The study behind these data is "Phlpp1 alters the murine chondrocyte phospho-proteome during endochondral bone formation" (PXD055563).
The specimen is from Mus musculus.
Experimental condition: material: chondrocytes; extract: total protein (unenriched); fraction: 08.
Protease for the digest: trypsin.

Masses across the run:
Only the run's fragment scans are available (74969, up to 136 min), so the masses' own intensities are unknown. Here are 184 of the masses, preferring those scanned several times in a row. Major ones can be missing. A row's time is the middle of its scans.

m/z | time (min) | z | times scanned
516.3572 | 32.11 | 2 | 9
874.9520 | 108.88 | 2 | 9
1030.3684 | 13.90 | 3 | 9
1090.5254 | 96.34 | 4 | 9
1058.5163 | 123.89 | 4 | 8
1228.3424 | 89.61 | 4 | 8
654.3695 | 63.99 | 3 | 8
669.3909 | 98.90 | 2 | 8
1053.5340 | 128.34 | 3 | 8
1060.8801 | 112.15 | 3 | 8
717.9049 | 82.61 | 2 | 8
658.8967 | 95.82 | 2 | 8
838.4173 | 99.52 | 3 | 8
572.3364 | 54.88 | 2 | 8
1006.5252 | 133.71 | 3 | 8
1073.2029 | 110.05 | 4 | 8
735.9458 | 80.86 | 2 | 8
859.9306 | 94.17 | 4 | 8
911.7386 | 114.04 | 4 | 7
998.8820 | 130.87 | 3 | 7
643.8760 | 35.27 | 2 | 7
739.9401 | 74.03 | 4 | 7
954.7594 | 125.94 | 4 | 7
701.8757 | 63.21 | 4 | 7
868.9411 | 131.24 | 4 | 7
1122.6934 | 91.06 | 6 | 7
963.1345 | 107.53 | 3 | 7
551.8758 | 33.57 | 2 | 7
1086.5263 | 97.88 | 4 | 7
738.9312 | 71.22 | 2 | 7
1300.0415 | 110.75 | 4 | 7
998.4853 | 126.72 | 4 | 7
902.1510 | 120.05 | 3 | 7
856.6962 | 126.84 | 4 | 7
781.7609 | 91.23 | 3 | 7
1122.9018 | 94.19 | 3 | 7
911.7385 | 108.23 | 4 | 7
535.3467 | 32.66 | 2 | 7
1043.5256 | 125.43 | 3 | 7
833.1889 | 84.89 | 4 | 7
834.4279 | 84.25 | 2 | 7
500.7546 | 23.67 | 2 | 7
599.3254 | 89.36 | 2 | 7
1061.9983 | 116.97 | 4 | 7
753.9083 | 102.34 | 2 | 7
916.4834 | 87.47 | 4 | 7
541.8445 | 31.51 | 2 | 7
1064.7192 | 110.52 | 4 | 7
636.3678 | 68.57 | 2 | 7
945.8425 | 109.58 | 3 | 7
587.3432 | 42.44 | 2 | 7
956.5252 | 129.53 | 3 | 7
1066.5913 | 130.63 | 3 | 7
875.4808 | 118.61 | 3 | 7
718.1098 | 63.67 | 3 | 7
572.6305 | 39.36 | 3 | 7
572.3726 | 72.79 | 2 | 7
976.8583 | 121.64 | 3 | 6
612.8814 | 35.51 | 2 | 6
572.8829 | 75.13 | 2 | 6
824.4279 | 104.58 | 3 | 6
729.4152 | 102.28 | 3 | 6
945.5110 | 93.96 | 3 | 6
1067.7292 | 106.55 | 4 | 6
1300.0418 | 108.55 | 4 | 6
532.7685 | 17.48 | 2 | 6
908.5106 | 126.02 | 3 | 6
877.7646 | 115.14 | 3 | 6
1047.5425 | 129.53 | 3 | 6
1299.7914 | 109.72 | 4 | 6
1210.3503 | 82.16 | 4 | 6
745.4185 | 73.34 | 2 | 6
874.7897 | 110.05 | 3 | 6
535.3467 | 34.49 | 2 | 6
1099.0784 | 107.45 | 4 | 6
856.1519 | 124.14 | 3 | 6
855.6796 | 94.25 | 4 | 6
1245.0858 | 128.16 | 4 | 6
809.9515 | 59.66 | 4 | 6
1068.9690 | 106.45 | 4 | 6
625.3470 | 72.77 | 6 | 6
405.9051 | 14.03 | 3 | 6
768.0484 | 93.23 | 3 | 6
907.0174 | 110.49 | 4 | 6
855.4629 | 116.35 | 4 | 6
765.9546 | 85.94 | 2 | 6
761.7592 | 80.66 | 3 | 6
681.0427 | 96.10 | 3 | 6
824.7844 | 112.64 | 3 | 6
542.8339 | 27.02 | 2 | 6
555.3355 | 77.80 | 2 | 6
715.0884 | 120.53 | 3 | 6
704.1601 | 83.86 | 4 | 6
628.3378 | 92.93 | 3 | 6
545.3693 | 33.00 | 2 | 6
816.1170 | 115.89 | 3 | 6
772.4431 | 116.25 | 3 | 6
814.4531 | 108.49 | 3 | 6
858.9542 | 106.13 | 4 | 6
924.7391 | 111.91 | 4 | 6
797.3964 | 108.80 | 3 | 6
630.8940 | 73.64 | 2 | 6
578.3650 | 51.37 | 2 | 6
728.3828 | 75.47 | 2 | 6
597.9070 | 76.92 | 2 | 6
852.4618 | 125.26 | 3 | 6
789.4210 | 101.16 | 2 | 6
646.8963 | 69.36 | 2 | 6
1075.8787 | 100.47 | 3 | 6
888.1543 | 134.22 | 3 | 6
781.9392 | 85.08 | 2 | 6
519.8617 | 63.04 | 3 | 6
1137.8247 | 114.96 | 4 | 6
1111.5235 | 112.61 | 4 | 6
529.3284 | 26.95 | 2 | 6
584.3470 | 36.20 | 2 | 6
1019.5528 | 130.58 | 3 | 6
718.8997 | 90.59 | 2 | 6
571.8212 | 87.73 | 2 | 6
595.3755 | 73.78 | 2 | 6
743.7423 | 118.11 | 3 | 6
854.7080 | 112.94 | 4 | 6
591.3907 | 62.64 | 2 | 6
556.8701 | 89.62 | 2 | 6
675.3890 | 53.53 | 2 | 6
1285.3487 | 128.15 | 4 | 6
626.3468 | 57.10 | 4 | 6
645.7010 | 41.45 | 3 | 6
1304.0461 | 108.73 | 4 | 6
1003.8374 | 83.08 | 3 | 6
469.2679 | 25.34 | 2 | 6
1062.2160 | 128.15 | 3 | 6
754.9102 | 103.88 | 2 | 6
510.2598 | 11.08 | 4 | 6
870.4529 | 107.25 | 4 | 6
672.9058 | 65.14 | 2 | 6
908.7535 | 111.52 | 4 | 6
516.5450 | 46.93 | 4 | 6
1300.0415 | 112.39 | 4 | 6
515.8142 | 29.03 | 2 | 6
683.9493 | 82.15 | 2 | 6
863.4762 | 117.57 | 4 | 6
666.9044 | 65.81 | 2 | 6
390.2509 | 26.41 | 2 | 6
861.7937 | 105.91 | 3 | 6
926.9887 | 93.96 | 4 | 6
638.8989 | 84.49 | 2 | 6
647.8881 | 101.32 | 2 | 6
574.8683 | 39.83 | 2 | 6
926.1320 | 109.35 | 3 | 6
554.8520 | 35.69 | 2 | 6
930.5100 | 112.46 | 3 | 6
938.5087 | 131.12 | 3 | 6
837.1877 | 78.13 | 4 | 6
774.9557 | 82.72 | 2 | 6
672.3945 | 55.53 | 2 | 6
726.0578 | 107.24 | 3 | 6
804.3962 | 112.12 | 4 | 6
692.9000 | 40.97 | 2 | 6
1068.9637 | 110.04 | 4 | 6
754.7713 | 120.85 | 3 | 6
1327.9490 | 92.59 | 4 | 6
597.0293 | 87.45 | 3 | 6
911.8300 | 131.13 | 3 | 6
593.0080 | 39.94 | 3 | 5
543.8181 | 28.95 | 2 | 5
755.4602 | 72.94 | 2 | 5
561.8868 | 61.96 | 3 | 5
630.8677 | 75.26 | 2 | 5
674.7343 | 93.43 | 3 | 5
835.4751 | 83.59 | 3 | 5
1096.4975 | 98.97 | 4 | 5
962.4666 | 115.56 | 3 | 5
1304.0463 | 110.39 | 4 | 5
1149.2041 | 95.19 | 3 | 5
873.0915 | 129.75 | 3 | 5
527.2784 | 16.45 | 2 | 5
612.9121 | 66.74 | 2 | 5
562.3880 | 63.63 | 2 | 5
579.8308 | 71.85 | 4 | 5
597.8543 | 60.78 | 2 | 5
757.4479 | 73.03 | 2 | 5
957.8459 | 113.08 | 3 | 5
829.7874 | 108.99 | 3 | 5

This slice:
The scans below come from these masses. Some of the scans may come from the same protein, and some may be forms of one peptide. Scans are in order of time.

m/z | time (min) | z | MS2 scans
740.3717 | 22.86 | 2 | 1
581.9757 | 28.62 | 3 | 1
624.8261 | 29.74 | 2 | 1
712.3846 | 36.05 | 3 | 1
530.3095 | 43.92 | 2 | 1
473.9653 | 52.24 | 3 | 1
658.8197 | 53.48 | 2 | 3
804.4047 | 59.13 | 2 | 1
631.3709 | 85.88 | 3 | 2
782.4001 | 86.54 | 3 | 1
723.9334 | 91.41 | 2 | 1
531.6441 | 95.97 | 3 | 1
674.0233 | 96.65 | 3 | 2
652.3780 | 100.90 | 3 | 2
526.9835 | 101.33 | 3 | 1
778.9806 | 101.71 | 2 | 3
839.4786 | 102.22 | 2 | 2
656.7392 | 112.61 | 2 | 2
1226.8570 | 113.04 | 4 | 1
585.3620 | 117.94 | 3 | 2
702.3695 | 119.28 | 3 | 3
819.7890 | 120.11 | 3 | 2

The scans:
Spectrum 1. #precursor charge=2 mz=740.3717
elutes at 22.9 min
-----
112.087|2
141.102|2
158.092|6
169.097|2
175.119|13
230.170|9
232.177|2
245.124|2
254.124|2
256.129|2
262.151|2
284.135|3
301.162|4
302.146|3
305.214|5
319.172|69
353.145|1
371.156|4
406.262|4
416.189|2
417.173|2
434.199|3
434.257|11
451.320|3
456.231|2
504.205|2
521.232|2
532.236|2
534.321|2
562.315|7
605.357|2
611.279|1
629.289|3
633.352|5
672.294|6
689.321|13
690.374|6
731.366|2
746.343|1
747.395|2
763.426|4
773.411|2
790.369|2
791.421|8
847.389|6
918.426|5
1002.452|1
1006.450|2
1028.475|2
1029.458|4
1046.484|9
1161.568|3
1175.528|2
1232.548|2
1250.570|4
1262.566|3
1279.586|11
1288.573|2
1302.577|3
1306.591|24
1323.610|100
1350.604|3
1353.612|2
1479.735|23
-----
ID: [TMTpro]-EQAGTPASDGSR
ID confidence: 99%
From: Junction-mediating and -regulatory protein (Jmy, Q9QXM1)
Marked peaks:
* 112.087 = imm(R-NH3)
* 141.102 = PA-CO internal
* 158.092 = y1-NH3
* 169.097 = PA internal
* 175.119 = y1
* 245.124 = y2-NH3
* 256.129 = GTP internal
* 262.151 = y2
* 301.162 = y3-H2O
* 302.146 = y3-NH3
* 305.214 = cleaved tag
* 319.172 = y3
* 371.156 = PASD internal
* 406.262 = a1
* 416.189 = y4-H2O
* 417.173 = y4-NH3
* 434.199 = y4
* 434.257 = b1
* 504.205 = y5-NH3
* 521.232 = y5
* 534.321 = a2
* 562.315 = b2
* 605.357 = a3
* 633.352 = b3
* 672.294 = y7-NH3
* 689.321 = y7
* 690.374 = b4
* 731.366 = parent-H2O(2+)
* 763.426 = a5
* 773.411 = b5-H2O
* 790.369 = y8
* 791.421 = b5
* 847.389 = y9
* 918.426 = y10
* 1028.475 = y11-H2O
* 1029.458 = y11-NH3
* 1046.484 = y11
* 1161.568 = b9
* 1479.735 = parent

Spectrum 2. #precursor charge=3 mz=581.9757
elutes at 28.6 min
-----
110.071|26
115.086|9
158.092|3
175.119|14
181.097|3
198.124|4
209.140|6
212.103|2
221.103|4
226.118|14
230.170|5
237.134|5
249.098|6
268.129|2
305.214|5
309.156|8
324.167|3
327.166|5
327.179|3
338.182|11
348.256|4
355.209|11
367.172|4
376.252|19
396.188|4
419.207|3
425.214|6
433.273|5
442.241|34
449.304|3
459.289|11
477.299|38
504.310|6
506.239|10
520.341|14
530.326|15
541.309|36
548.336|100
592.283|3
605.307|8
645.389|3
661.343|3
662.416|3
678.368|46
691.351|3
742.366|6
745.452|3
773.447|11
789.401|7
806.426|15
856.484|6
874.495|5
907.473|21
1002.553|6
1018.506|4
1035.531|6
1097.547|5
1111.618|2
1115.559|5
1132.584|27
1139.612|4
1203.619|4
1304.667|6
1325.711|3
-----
ID: [TMTpro]-ATAPQTQHVSPM[Oxidation]R
ID confidence: 99%
From: Elongation factor 1-delta (Eef1d, P57776)
Marked peaks:
* 110.071 = imm(H)
* 158.092 = y1-NH3
* 175.119 = y1
* 198.124 = PQ-CO internal
* 209.140 = HV-CO internal
* 226.118 = PQ internal
* 237.134 = HV internal
* 305.214 = cleaved tag
* 309.156 = PQT-H2O internal
* 324.167 = HVS internal
* 327.166 = PQT internal
* 348.256 = a1
* 355.209 = y3-CH4SO
* 367.172 = TQH internal
* 376.252 = b1
* 419.207 = y3
* 442.241 = y4-CH4SO
* 449.304 = a2
* 459.289 = b2-H2O
* 477.299 = b2
* 506.239 = y4
* 520.341 = a3
* 530.326 = b3-H2O
* 541.309 = y5-CH4SO
* 548.336 = b3
* 592.283 = PQTQH internal
* 605.307 = y5
* 645.389 = b4
* 678.368 = y6-CH4SO
* 691.351 = PQTQHV internal
* 742.366 = y6
* 745.452 = a5
* 773.447 = b5
* 806.426 = y7-CH4SO
* 856.484 = b6-H2O
* 874.495 = b6
* 907.473 = y8-CH4SO
* 1002.553 = b7
* 1035.531 = y9-CH4SO
* 1111.618 = a8
* 1132.584 = y10-CH4SO
* 1139.612 = b8
* 1203.619 = y11-CH4SO
* 1304.667 = y12-CH4SO
* 1325.711 = b10

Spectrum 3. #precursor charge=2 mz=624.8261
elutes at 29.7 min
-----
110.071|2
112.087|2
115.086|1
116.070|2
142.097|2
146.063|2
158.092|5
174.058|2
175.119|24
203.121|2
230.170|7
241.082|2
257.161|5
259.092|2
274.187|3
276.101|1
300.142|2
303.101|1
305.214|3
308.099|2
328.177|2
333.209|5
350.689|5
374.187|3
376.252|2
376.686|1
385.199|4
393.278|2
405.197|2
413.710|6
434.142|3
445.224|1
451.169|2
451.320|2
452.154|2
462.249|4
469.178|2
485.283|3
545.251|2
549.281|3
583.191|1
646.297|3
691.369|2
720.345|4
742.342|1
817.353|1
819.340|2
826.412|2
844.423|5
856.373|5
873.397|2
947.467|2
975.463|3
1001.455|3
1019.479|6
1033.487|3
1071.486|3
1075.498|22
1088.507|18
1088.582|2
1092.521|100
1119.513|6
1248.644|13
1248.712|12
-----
ID: [TMTpro]-AH[Oxidation]GNSGMVR
ID confidence: 90%
From: Large ribosomal subunit protein eL33 (Rpl35a, O55142)
Marked peaks:
* 110.071 = imm(H)
* 112.087 = imm(R-NH3)
* 158.092 = y1-NH3
* 175.119 = y1
* 257.161 = y2-NH3
* 274.187 = y2
* 276.101 = SGM internal
* 305.214 = cleaved tag
* 350.689 = b4(2+)
* 376.252 = b1
* 385.199 = b5-H2O(2+)
* 413.710 = b6-H2O(2+)
* 445.224 = y4-NH3
* 462.249 = y4
* 549.281 = y5
* 646.297 = y6-NH3
* 720.345 = y7
* 826.412 = b6-H2O
* 844.423 = b6
* 856.373 = y8-NH3
* 873.397 = y8
* 947.467 = a7
* 975.463 = b7
* 1248.644 = parent

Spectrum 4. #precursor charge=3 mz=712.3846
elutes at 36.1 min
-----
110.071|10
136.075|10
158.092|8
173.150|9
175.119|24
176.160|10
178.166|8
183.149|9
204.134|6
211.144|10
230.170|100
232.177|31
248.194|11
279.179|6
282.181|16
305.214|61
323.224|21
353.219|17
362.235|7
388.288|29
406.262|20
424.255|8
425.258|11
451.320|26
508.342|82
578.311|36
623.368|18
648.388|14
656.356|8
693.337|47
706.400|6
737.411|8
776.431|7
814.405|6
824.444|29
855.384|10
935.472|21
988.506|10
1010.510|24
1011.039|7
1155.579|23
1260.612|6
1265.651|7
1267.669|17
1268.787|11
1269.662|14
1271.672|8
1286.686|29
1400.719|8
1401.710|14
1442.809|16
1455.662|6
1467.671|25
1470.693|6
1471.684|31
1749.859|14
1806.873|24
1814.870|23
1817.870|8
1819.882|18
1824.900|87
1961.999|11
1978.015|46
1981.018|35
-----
ID: [TMTpro]-TGDDK[TMTpro]GESNDGK[TMTpro]
ID confidence: 99%
From: Tyrosine-protein phosphatase non-receptor type 11 (Ptpn11, P35235)
Marked peaks:
* 305.214 = cleaved tag
* 406.262 = b1
* 451.320 = y1
* 508.342 = y2
* 578.311 = b3
* 623.368 = y3
* 656.356 = b7(2+)
* 693.337 = b4
* 737.411 = y4
* 814.405 = b10(2+)
* 824.444 = y5
* 935.472 = y6-H2O
* 1010.510 = y7
* 1442.809 = y8

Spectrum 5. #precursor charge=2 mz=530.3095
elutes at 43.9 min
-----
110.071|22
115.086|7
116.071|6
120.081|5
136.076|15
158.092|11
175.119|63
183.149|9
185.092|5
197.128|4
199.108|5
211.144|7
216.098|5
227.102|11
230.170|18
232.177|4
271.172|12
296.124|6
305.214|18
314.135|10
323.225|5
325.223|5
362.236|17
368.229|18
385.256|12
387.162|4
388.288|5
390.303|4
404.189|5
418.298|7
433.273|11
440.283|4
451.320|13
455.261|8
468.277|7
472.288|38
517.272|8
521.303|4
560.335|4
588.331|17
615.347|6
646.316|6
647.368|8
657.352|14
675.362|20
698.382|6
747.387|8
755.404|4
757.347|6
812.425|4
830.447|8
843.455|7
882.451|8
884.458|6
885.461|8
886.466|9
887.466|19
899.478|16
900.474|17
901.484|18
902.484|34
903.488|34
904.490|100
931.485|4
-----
ID: [TMTpro]-GPESPLR
ID confidence: 98%
From: Junction-mediating and -regulatory protein (Jmy, Q9QXM1)
Marked peaks:
* 158.092 = y1-NH3
* 175.119 = y1
* 296.124 = PES-H2O internal
* 305.214 = cleaved tag
* 314.135 = PES internal
* 362.236 = b1
* 368.229 = y3-NH3
* 385.256 = y3
* 455.261 = y4-NH3
* 472.288 = y4
* 521.303 = parent-H2O(2+)
* 560.335 = a3
* 588.331 = b3
* 647.368 = a4
* 657.352 = b4-H2O
* 675.362 = b4
* 698.382 = y6

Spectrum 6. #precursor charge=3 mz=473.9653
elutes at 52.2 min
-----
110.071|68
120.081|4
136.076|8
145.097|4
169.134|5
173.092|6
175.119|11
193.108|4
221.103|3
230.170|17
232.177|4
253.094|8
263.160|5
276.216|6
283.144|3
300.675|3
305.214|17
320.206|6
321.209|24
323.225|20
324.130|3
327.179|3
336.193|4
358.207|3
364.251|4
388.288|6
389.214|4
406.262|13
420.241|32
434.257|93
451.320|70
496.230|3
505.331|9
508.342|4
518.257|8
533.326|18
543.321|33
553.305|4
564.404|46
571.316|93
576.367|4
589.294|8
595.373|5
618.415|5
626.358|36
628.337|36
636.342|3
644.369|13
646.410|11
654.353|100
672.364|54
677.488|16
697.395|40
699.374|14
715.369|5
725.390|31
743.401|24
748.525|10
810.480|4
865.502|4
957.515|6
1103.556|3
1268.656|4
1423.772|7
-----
ID: [TMTpro]-EHTALLK[TMTpro]
ID confidence: 99%
From: Large ribosomal subunit protein eL33 (Rpl35a, O55142)
Marked peaks:
* 110.071 = imm(H)
* 145.097 = TA-CO internal
* 173.092 = TA internal
* 305.214 = cleaved tag
* 406.262 = a1
* 434.257 = b1
* 451.320 = y1
* 543.321 = a2
* 553.305 = b2-H2O
* 564.404 = y2
* 571.316 = b2
* 644.369 = a3
* 654.353 = b3-H2O
* 672.364 = b3
* 677.488 = y3
* 725.390 = b4-H2O
* 743.401 = b4
* 748.525 = y4
Likely also present: [TMTpro]-DHASIQMNVAEVDR [z=4] - y1 175.119, y3 389.214, y4 518.257, y5 589.294, b3 628.337, b4 715.369

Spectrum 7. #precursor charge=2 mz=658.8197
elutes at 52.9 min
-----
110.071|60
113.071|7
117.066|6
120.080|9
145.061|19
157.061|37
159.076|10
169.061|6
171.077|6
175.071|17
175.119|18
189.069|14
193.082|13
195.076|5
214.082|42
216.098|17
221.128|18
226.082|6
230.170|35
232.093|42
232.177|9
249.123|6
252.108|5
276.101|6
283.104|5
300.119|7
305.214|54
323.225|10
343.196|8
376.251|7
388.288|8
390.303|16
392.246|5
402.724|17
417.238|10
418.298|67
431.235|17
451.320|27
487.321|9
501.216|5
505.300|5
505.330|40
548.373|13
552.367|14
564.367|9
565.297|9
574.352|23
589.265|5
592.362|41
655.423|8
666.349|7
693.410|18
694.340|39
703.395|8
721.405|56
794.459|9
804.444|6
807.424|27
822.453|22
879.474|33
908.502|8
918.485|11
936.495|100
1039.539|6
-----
ID: [TMTpro]-LSSETGGMGSS
ID confidence: 99%
From: Poly(rC)-binding protein 2 (Pcbp2, Q61990)
Marked peaks:
* 117.066 = GS-CO internal
* 145.061 = GS internal
* 159.076 = TG internal
* 175.071 = y2-H2O
* 189.069 = GM internal
* 193.082 = y2
* 216.098 = TGG internal
* 232.093 = y3-H2O
* 276.101 = MGS internal
* 305.214 = cleaved tag
* 390.303 = a1
* 418.298 = b1
* 487.321 = b2-H2O
* 505.330 = b2
* 564.367 = a3
* 574.352 = b3-H2O
* 592.362 = b3
* 693.410 = a4
* 703.395 = b4-H2O
* 721.405 = b4
* 794.459 = a5
* 804.444 = b5-H2O
* 822.453 = b5
* 879.474 = b6
* 908.502 = a7
* 918.485 = b7-H2O
* 936.495 = b7

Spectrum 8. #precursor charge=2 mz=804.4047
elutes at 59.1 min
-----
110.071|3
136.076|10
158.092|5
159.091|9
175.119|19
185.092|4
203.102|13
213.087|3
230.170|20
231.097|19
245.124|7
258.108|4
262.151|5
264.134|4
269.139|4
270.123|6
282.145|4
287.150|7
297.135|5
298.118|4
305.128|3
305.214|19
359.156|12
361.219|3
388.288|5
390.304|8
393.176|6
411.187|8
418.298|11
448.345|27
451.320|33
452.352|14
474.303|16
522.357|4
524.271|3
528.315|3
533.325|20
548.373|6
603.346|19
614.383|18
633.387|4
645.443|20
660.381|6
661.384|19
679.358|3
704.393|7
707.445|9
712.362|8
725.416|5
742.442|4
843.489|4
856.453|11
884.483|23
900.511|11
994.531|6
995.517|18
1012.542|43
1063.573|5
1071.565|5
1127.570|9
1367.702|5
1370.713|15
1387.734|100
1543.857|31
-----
ID: TEQWYGTQYK[TMTpro]
ID confidence: 99%
From: Insulin-degrading enzyme (Ide, Q8CGB9)
Marked peaks:
* 136.076 = imm(Y)
* 159.091 = imm(W)
* 203.102 = a2
* 213.087 = b2-H2O
* 231.097 = b2
* 305.214 = cleaved tag
* 359.156 = b3
* 451.320 = y1
* 614.383 = y2
* 725.416 = y3-NH3
* 742.442 = y3
* 843.489 = y4
* 900.511 = y5
* 1063.573 = y6

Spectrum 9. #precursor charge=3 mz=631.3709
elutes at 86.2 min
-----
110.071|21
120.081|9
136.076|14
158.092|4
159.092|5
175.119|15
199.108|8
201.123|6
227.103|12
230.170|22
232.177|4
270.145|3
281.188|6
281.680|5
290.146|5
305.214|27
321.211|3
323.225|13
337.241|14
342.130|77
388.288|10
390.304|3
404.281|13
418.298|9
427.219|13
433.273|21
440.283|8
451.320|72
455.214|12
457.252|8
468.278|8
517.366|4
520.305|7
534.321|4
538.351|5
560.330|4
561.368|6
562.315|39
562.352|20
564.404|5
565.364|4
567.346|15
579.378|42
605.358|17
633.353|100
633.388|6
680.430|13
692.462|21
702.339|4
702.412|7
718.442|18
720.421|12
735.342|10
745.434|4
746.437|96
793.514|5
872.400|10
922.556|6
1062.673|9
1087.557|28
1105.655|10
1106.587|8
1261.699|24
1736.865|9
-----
ID: [TMTpro]-QEAIPEDIIQK[TMTpro]
ID confidence: 99%
From: Insulin-degrading enzyme (Ide, Q8CGB9)
Marked peaks:
* 199.108 = PE-CO internal
* 227.103 = PE internal
* 281.680 = y2-NH3(2+)
* 305.214 = cleaved tag
* 342.130 = PED internal
* 433.273 = b1
* 451.320 = y1
* 455.214 = IPED internal
* 534.321 = a2
* 561.368 = y2-H2O
* 562.315 = b2
* 562.352 = y2-NH3
* 579.378 = y2
* 605.358 = a3
* 633.353 = b3
* 692.462 = y3
* 718.442 = a4
* 746.437 = b4
* 1087.557 = b7
Likely also present: [TMTpro]-YVLLEVHYDNPAR [z=3] - y1 175.119, y4 457.252, b2 567.346, b3 680.430, y6 735.342, b4 793.514, y7 872.400, b5 922.556

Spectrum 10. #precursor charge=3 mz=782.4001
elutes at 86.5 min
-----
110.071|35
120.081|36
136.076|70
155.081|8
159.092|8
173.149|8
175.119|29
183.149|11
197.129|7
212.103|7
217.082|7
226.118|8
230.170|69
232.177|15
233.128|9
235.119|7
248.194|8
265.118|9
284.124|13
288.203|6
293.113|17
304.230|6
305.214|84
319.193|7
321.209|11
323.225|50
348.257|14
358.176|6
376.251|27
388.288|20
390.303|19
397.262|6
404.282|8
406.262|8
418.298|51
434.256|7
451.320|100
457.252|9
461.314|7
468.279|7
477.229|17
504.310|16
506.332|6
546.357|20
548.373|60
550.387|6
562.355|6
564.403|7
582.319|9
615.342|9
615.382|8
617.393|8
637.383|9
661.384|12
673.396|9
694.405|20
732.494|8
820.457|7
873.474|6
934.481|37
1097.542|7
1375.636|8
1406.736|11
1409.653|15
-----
ID: [TMTpro]-IQN[Deamidated]TGDYYDLYGGEK[TMTpro]
ID confidence: 99%
From: Tyrosine-protein phosphatase non-receptor type 11 (Ptpn11, P35235)
Marked peaks:
* 136.076 = imm(Y)
* 305.214 = cleaved tag
* 319.193 = y3(2+)
* 390.303 = a1
* 418.298 = b1
* 451.320 = y1
* 546.357 = b2
* 562.355 = y2-H2O
* 637.383 = y3
* 661.384 = b3
* 694.405 = y4
* 934.481 = b6
* 1097.542 = b7
* 1375.636 = b9

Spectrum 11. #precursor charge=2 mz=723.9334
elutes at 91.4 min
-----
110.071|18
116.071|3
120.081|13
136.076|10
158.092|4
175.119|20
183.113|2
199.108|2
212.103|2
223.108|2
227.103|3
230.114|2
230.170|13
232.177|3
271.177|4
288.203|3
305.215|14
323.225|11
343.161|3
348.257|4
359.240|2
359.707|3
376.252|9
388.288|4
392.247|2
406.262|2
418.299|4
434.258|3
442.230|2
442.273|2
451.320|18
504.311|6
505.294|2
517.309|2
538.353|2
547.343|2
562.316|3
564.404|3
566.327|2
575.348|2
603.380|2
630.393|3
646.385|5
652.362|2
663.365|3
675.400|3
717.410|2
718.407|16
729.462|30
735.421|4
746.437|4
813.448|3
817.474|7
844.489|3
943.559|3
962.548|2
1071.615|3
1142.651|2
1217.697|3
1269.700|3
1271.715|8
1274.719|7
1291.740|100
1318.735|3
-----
ID: [TMTpro]-AQVDVLSAALR
ID confidence: 99%
From: Serine/threonine-protein phosphatase 4 regulatory subunit 1 (Ppp4r1, Q8K2V1)
Marked peaks:
* 158.092 = y1-NH3
* 175.119 = y1
* 212.103 = SAA-H2O internal
* 230.114 = SAA internal
* 271.177 = y2-NH3
* 288.203 = y2
* 305.215 = cleaved tag
* 343.161 = QVD internal
* 348.257 = a1
* 359.240 = y3
* 376.252 = b1
* 442.230 = QVDV internal
* 504.311 = b2
* 517.309 = y5
* 603.380 = b3
* 630.393 = y6
* 718.407 = b4
* 729.462 = y7
* 817.474 = b5
* 844.489 = y8
* 943.559 = y9
* 1071.615 = y10

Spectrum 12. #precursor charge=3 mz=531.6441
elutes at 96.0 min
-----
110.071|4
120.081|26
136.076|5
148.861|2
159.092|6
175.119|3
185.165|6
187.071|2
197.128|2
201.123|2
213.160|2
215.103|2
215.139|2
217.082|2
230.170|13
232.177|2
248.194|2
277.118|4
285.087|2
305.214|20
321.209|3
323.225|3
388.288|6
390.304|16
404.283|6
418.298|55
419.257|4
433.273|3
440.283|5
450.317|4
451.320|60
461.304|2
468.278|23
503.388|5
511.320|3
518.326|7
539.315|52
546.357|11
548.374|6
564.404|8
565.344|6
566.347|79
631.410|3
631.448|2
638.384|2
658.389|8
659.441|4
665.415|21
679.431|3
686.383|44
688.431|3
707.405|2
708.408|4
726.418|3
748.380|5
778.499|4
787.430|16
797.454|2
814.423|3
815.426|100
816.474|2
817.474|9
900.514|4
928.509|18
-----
ID: [TMTpro]-YAFELVDK[TMTpro]
ID confidence: 99%
From: Zinc finger protein 148 (Znf148, Q61624)
Marked peaks:
* 120.081 = imm(F)
* 136.076 = imm(Y)
* 185.165 = LV-CO internal
* 213.160 = LV internal
* 215.103 = VD internal
* 277.118 = FE internal
* 305.214 = cleaved tag
* 440.283 = a1
* 451.320 = y1
* 468.278 = b1
* 511.320 = a2
* 539.315 = b2
* 566.347 = y2
* 658.389 = a3
* 665.415 = y3
* 686.383 = b3
* 778.499 = y4
* 787.430 = a4
* 815.426 = b4
* 900.514 = a5
* 928.509 = b5
Likely also present: [TMTpro]-VNIGEVLDK[TMTpro] [z=3] - b2 518.326, b3 631.410, y3 679.431, b4 688.431, b5 817.474

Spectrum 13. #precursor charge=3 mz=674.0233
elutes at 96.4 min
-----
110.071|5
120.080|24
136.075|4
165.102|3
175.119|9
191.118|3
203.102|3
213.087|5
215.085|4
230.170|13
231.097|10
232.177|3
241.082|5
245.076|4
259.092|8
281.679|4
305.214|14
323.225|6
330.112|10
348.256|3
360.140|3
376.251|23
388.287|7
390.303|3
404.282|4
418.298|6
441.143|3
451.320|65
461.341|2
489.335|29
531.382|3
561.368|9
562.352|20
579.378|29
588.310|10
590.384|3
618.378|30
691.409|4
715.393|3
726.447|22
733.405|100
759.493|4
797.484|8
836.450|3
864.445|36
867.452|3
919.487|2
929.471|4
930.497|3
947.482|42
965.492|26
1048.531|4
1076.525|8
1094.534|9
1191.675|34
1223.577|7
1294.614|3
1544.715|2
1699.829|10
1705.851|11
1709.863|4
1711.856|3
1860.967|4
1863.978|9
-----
ID: [TMTpro]-AIEDMTEEAFQK[TMTpro]
ID confidence: 99%
From: Insulin-degrading enzyme (Ide, Q8CGB9)
Marked peaks:
* 120.080 = imm(F)
* 203.102 = TE-CO internal
* 213.087 = TE-H2O internal
* 231.097 = TE internal
* 241.082 = EE-H2O internal
* 245.076 = ED internal
* 259.092 = EE internal
* 281.679 = y2-NH3(2+)
* 305.214 = cleaved tag
* 348.256 = a1
* 360.140 = TEE internal
* 376.251 = b1
* 451.320 = y1
* 461.341 = a2
* 489.335 = b2
* 561.368 = y2-H2O
* 562.352 = y2-NH3
* 579.378 = y2
* 590.384 = a3
* 618.378 = b3
* 715.393 = b4-H2O
* 726.447 = y3
* 733.405 = b4
* 797.484 = y4
* 836.450 = a5
* 864.445 = b5
* 947.482 = b6-H2O
* 965.492 = b6
* 1076.525 = b7-H2O
* 1094.534 = b7
* 1223.577 = b8
* 1294.614 = b9

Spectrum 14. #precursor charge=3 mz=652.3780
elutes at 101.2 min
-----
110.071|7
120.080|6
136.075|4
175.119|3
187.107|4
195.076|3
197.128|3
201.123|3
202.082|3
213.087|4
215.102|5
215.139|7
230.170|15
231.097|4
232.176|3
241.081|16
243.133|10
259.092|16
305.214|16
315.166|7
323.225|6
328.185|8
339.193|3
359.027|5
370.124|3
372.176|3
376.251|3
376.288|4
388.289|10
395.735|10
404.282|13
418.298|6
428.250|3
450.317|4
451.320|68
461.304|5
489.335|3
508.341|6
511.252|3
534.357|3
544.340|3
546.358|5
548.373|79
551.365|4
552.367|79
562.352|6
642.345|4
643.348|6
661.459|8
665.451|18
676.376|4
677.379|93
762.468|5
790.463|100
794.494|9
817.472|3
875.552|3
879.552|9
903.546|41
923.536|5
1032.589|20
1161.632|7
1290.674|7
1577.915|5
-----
ID: [TMTpro]-VGTDLLEEEITK[TMTpro]
ID confidence: 99%
From: Elongation factor 1-delta (Eef1d, P57776)
Marked peaks:
* 197.128 = IT-H2O internal
* 215.139 = IT internal
* 231.097 = EE-CO internal
* 241.081 = EE-H2O internal
* 243.133 = LE internal
* 259.092 = EE internal
* 305.214 = cleaved tag
* 372.176 = LEE internal
* 376.288 = a1
* 404.282 = b1
* 451.320 = y1
* 461.304 = b2
* 534.357 = a3
* 544.340 = b3-H2O
* 552.367 = y2
* 562.352 = b3
* 665.451 = y3
* 677.379 = b4
* 762.468 = a5
* 790.463 = b5
* 794.494 = y4
* 875.552 = a6
* 903.546 = b6
* 923.536 = y5
* 1032.589 = b7
* 1161.632 = b8
* 1290.674 = b9

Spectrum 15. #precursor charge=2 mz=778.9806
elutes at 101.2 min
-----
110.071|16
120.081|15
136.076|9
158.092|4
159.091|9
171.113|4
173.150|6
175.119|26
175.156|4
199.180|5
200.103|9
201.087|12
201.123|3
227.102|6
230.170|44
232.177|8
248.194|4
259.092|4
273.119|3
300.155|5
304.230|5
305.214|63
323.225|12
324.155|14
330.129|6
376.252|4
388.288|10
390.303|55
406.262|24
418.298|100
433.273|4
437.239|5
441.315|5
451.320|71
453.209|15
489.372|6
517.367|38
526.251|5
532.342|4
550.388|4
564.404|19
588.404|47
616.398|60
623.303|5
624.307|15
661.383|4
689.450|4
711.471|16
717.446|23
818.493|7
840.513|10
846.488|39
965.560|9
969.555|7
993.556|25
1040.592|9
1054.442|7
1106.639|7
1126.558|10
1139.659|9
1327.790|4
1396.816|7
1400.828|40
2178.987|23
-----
ID: [TMTpro]-IVAEEFLK[TMTpro]
ID confidence: 99%
From: Actin-related protein 2/3 complex subunit 4 (Arpc4, P59999)
Marked peaks:
* 120.081 = imm(F)
* 171.113 = VA internal
* 201.087 = AE internal
* 259.092 = EE internal
* 300.155 = VAE internal
* 305.214 = cleaved tag
* 330.129 = AEE internal
* 390.303 = a1
* 418.298 = b1
* 451.320 = y1
* 489.372 = a2
* 517.367 = b2
* 564.404 = y2
* 588.404 = b3
* 689.450 = a4
* 711.471 = y3
* 717.446 = b4
* 818.493 = a5
* 840.513 = y4
* 846.488 = b5
* 965.560 = a6
* 969.555 = y5
* 993.556 = b6
* 1040.592 = y6
* 1106.639 = b7
* 1139.659 = y7

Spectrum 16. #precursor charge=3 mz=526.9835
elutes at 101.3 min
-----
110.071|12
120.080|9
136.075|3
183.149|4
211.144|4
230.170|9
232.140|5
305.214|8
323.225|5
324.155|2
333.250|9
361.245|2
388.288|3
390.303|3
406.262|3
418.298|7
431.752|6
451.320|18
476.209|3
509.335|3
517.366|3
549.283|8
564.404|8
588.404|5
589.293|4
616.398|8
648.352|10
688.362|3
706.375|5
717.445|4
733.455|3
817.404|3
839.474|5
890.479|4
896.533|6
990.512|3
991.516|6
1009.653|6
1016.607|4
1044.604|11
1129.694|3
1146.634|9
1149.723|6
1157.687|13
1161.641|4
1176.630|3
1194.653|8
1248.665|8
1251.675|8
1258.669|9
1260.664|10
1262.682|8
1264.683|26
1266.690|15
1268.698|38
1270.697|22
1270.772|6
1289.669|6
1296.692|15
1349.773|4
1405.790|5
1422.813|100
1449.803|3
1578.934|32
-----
ID: [TMTpro]-IVAEEFLK[TMTpro], carrying a sodium ion in place of a proton (+21.982 Da) at an undetermined site
ID confidence: 40%
From: Actin-related protein 2/3 complex subunit 4 (Arpc4, P59999), if the peptide is right
Marked peaks:
* 120.080 = imm(F)
* 305.214 = cleaved tag
* 390.303 = a1
* 418.298 = b1
* 431.752 = y4(2+)
* 451.320 = y1
* 517.366 = b2
* 564.404 = y2
* 588.404 = b3
* 717.445 = b4
* 1161.641 = y7
* 1578.934 = parent

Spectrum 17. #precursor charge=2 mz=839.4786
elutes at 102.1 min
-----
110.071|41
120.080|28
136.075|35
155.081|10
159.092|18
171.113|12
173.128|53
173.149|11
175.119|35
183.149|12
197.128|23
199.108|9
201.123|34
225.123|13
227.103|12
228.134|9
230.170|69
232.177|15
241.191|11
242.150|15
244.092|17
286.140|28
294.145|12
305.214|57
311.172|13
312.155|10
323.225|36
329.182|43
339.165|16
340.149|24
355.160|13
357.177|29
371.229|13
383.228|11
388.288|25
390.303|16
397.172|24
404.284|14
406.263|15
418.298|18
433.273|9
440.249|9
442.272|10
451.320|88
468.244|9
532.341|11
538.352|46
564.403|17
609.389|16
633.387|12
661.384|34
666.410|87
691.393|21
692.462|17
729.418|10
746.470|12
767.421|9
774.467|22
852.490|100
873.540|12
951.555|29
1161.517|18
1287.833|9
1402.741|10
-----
ID: SIQLDGLVWGASK[TMTpro]
ID confidence: 99%
From: Elongation factor 1-delta (Eef1d, P57776)
Marked peaks:
* 159.092 = imm(W)
* 173.128 = a2
* 201.123 = b2
* 286.140 = LDG internal
* 305.214 = cleaved tag
* 311.172 = b3-H2O
* 312.155 = b3-NH3
* 329.182 = b3
* 357.177 = QLD internal
* 451.320 = y1
* 538.352 = y2
* 609.389 = y3
* 666.410 = y4
* 852.490 = y5
* 951.555 = y6

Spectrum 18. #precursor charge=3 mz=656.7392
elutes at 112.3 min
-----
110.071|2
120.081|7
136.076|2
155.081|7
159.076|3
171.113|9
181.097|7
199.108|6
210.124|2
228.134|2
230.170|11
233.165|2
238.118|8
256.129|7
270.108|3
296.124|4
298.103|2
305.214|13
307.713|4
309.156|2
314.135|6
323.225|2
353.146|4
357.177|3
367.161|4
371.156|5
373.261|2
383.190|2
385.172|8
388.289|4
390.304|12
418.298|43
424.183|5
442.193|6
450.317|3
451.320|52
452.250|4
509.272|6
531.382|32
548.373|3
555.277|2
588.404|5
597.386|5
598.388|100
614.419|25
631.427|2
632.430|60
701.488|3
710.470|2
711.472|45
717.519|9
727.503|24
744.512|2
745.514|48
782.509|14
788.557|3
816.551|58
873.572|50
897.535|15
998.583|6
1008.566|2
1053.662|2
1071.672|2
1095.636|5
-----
ID: [TMTpro]-IITLAGPTN[Deamidated]AIFK[TMTpro]
ID confidence: 99%
From: Poly(rC)-binding protein 2 (Pcbp2, Q61990)
Marked peaks:
* 120.081 = imm(F)
* 155.081 = GP internal
* 171.113 = PT-CO internal
* 181.097 = PT-H2O internal
* 199.108 = PT internal
* 238.118 = GPT-H2O internal
* 256.129 = GPT internal
* 296.124 = PTN[Deamidated]-H2O internal
* 305.214 = cleaved tag
* 314.135 = PTN[Deamidated] internal
* 371.156 = GPTN[Deamidated] internal
* 385.172 = PTN[Deamidated]A internal
* 390.304 = a1
* 418.298 = b1
* 451.320 = y1
* 531.382 = b2
* 598.388 = y2
* 614.419 = b3-H2O
* 632.430 = b3
* 711.472 = y3
* 717.519 = a4
* 727.503 = b4-H2O
* 745.514 = b4
* 782.509 = y4
* 788.557 = a5
* 816.551 = b5
* 873.572 = b6
* 897.535 = y5
* 998.583 = y6
* 1053.662 = b8-H2O
* 1071.672 = b8
* 1095.636 = y7

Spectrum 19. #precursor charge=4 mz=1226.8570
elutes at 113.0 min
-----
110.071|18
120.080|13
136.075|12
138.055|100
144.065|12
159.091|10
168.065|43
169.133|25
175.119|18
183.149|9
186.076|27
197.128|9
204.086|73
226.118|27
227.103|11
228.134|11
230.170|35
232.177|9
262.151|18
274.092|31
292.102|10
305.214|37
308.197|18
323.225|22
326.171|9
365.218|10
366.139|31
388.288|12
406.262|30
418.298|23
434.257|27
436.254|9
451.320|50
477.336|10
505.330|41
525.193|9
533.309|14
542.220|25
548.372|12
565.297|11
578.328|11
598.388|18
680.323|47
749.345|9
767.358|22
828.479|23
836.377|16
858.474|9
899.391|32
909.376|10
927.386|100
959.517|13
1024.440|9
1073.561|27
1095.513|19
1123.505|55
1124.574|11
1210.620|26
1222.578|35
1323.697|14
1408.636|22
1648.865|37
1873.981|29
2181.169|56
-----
ID: [TMTpro]-EMDSC[Carbamidomethyl]PVVGEFPSQNDINLSEAPPLPQPEVIHNMTEFK[TMTpro]
ID confidence: 99%
From: Insulin-degrading enzyme (Ide, Q8CGB9)
Marked peaks:
* 110.071 = imm(H)
* 120.080 = imm(F)
* 169.133 = PV-CO internal
* 197.128 = PV internal
* 226.118 = PQ internal
* 227.103 = PE internal
* 228.134 = IN internal
* 305.214 = cleaved tag
* 308.197 = PPL internal
* 326.171 = PEV internal
* 406.262 = a1
* 434.257 = b1
* 436.254 = PLPQ internal
* 451.320 = y1
* 533.309 = PPLPQ internal
* 542.220 = PSQND internal
* 565.297 = b2
* 598.388 = y2
* 680.323 = b3
* 749.345 = b4-H2O
* 767.358 = b4
* 828.479 = y4
* 899.391 = a5
* 909.376 = b5-H2O
* 927.386 = b5
* 959.517 = y5
* 1024.440 = b6
* 1073.561 = y6
* 1095.513 = a7
* 1123.505 = b7
* 1210.620 = y7
* 1222.578 = b8
* 1323.697 = y8
* 1408.636 = b10
* 1648.865 = y11
* 1873.981 = y13
* 2181.169 = y16

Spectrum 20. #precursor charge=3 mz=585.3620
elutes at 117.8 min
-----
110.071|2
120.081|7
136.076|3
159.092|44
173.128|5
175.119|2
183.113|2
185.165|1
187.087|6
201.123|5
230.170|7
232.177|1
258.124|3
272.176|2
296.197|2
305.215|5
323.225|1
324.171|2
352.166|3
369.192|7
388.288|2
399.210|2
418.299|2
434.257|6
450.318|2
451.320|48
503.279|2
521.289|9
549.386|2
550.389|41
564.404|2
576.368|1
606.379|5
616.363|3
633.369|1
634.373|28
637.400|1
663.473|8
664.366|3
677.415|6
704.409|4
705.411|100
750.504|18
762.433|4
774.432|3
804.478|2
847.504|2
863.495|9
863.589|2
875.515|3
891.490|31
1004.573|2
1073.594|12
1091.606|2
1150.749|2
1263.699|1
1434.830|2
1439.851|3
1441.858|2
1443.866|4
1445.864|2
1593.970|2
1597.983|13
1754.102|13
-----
ID: [TMTpro]-ESLAWLSLVK[TMTpro]
ID confidence: 99%
From: Deoxyribose-phosphate aldolase (Dera, Q91YP3)
Marked peaks:
* 159.092 = imm(W)
* 173.128 = SL-CO internal
* 183.113 = SL-H2O internal
* 201.123 = SL internal
* 258.124 = AW internal
* 305.215 = cleaved tag
* 434.257 = b1
* 451.320 = y1
* 503.279 = b2-H2O
* 521.289 = b2
* 550.389 = y2
* 606.379 = a3
* 616.363 = b3-H2O
* 634.373 = b3
* 663.473 = y3
* 677.415 = a4
* 705.411 = b4
* 750.504 = y4
* 863.495 = a5
* 863.589 = y5
* 891.490 = b5
* 1004.573 = b6
* 1073.594 = b7-H2O
* 1091.606 = b7

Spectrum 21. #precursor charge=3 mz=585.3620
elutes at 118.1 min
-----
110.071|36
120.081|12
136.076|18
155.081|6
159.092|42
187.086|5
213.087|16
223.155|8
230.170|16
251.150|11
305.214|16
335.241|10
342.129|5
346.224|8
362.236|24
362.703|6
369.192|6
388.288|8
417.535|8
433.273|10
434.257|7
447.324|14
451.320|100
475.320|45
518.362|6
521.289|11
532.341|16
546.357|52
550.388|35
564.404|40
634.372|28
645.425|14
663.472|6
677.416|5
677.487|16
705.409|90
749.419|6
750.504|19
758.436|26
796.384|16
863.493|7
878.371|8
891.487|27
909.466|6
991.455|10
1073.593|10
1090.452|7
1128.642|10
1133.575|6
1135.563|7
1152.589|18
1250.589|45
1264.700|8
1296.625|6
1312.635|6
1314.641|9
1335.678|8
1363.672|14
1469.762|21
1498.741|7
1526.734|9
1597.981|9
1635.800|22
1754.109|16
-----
The same precursor as scan 20 and at about the same time. Recurring here: scan 20's b2, b3, b4, b5, y1, y2, y3 and y4.
ID: [TMTpro]-ESLAWLSLVK[TMTpro]
ID confidence: 99%
From: Deoxyribose-phosphate aldolase (Dera, Q91YP3)
Marked peaks:
* 159.092 = imm(W)
* 305.214 = cleaved tag
* 434.257 = b1
* 451.320 = y1
* 521.289 = b2
* 550.388 = y2
* 634.372 = b3
* 663.472 = y3
* 677.416 = a4
* 705.409 = b4
* 750.504 = y4
* 863.493 = a5
* 891.487 = b5
* 1073.593 = b7-H2O

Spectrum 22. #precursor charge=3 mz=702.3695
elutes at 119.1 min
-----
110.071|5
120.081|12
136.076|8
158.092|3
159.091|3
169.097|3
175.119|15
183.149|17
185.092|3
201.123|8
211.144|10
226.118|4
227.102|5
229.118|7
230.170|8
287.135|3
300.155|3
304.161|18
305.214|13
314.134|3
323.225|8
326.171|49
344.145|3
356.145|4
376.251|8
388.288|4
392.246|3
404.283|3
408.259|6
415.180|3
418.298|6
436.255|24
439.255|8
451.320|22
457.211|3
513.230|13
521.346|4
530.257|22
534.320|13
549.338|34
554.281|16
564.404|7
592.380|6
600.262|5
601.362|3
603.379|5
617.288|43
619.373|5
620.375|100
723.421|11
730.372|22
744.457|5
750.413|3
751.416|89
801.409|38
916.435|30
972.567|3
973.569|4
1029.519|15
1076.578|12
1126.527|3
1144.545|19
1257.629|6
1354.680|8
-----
ID: [TMTpro]-MLAMPLDLDALSPEER
ID confidence: 99%
From: Large ribosomal subunit protein mL55 (Mrpl55, Q9CZ83)
Marked peaks:
* 158.092 = y1-NH3
* 175.119 = y1
* 183.149 = PL-CO internal
* 185.092 = SP internal
* 201.123 = LS internal
* 211.144 = PL internal
* 227.102 = PE internal
* 229.118 = LD internal
* 287.135 = y2-NH3
* 300.155 = LDA internal
* 304.161 = y2
* 305.214 = cleaved tag
* 314.134 = SPE internal
* 326.171 = PLD internal
* 344.145 = DLD internal
* 356.145 = PEE internal
* 408.259 = a1
* 415.180 = DLDA internal
* 436.255 = b1
* 439.255 = PLDL internal
* 457.211 = MPLD internal
* 513.230 = y4-NH3
* 521.346 = a2
* 530.257 = y4
* 549.338 = b2
* 554.281 = PLDLD internal
* 592.380 = a3
* 600.262 = y5-NH3
* 617.288 = y5
* 620.375 = b3
* 723.421 = a4
* 730.372 = y6
* 751.416 = b4
* 801.409 = y7
* 916.435 = y8
* 1029.519 = y9
* 1076.578 = b7
* 1126.527 = y10-H2O
* 1144.545 = y10
* 1257.629 = y11
* 1354.680 = y12

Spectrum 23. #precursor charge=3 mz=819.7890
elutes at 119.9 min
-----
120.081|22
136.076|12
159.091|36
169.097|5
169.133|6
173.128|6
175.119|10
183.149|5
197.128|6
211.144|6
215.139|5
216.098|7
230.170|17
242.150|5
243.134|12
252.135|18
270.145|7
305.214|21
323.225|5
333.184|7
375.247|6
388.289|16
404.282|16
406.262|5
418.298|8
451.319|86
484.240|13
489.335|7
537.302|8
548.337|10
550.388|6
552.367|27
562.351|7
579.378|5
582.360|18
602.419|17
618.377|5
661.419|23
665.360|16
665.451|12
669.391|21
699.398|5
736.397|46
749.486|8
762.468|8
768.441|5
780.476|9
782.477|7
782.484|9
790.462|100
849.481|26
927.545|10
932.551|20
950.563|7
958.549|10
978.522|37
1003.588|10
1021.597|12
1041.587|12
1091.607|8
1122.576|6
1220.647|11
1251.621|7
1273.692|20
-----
ID: [TMTpro]-VSGLEPATVDWAFDLTK[TMTpro]
ID confidence: 99%
From: N-alpha-acetyltransferase 40 (Naa40, Q8VE10)
Marked peaks:
* 120.081 = imm(F)
* 159.091 = imm(W)
* 169.097 = PA internal
* 197.128 = LT-H2O internal
* 215.139 = LT internal
* 243.134 = LE internal
* 252.135 = PAT-H2O internal
* 270.145 = PAT internal
* 305.214 = cleaved tag
* 404.282 = b1
* 451.319 = y1
* 484.240 = PATVD internal
* 548.337 = b3
* 552.367 = y2
* 661.419 = b4
* 665.451 = y3
* 762.468 = y4-H2O
* 780.476 = y4
* 790.462 = b5
* 927.545 = y5
* 958.549 = b7
* 1041.587 = b8-H2O
* 1273.692 = b10

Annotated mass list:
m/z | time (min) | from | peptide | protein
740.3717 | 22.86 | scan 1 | [TMTpro]-EQAGTPASDGSR | Jmy
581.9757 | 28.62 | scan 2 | [TMTpro]-ATAPQTQHVSPM[Oxidation]R | Eef1d
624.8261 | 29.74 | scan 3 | [TMTpro]-AH[Oxidation]GNSGMVR | Rpl35a
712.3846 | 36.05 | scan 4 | [TMTpro]-TGDDK[TMTpro]GESNDGK[TMTpro] | Ptpn11
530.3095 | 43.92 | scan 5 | [TMTpro]-GPESPLR | Jmy
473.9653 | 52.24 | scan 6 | [TMTpro]-EHTALLK[TMTpro] | Rpl35a
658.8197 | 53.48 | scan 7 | [TMTpro]-LSSETGGMGSS | Pcbp2
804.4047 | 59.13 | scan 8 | TEQWYGTQYK[TMTpro] | Ide
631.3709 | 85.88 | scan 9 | [TMTpro]-QEAIPEDIIQK[TMTpro] | Ide
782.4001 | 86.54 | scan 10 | [TMTpro]-IQN[Deamidated]TGDYYDLYGGEK[TMTpro] | Ptpn11
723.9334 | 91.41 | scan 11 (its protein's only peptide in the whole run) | [TMTpro]-AQVDVLSAALR | Ppp4r1 (rests on one peptide)
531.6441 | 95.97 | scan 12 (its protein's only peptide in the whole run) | [TMTpro]-YAFELVDK[TMTpro] | Znf148 (rests on one peptide)
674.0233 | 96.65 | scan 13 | [TMTpro]-AIEDMTEEAFQK[TMTpro] | Ide
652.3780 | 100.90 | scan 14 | [TMTpro]-VGTDLLEEEITK[TMTpro] | Eef1d
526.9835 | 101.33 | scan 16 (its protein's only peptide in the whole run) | [TMTpro]-IVAEEFLK[TMTpro] with a sodium ion in place of a proton (+21.982 Da) (unlocalised) (only a guess) | Arpc4, if the peptide is right (rests on one peptide)
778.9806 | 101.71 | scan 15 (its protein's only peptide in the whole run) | [TMTpro]-IVAEEFLK[TMTpro] | Arpc4 (rests on one peptide)
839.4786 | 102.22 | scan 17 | SIQLDGLVWGASK[TMTpro] | Eef1d
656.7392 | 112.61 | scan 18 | [TMTpro]-IITLAGPTN[Deamidated]AIFK[TMTpro] | Pcbp2
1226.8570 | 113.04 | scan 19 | [TMTpro]-EMDSC[Carbamidomethyl]PVVGEFPSQNDINLSEAPPLPQPEVIHNMTEFK[TMTpro] | Ide
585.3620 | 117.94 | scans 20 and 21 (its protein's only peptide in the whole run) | [TMTpro]-ESLAWLSLVK[TMTpro] | Dera (rests on one peptide)
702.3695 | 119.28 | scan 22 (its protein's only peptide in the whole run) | [TMTpro]-MLAMPLDLDALSPEER | Mrpl55 (rests on one peptide)
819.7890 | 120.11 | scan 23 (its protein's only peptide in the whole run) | [TMTpro]-VSGLEPATVDWAFDLTK[TMTpro] | Naa40 (rests on one peptide)

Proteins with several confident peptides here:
- Scans 1 and 5: 2 peptides of Junction-mediating and -regulatory protein (Jmy, Q9QXM1). These scans cover residues 60-71 and 127-133 of its 983 residues.
- Scans 2, 14 and 17: 3 peptides of Elongation factor 1-delta (Eef1d, P57776). These scans cover residues 124-136, 220-232 and 254-265 of its 281 residues.
- Scans 3 and 6: 2 peptides of Large ribosomal subunit protein eL33 (Rpl35a, O55142). These scans cover residues 23-29 and 77-85 of its 110 residues.
- Scans 4 and 10: 2 peptides of Tyrosine-protein phosphatase non-receptor type 11 (Ptpn11, P35235). These scans cover residues 56-70 and 153-164 of its 593 residues.
- Scans 7 and 18: 2 peptides of Poly(rC)-binding protein 2 (Pcbp2, Q61990). These scans cover residues 58-70 and 352-362 of its 362 residues.
- Scans 8, 9, 13 and 19: 4 peptides of Insulin-degrading enzyme (Ide, Q8CGB9). These scans cover residues 492-512, 873-884 and 962-999 of its 1019 residues.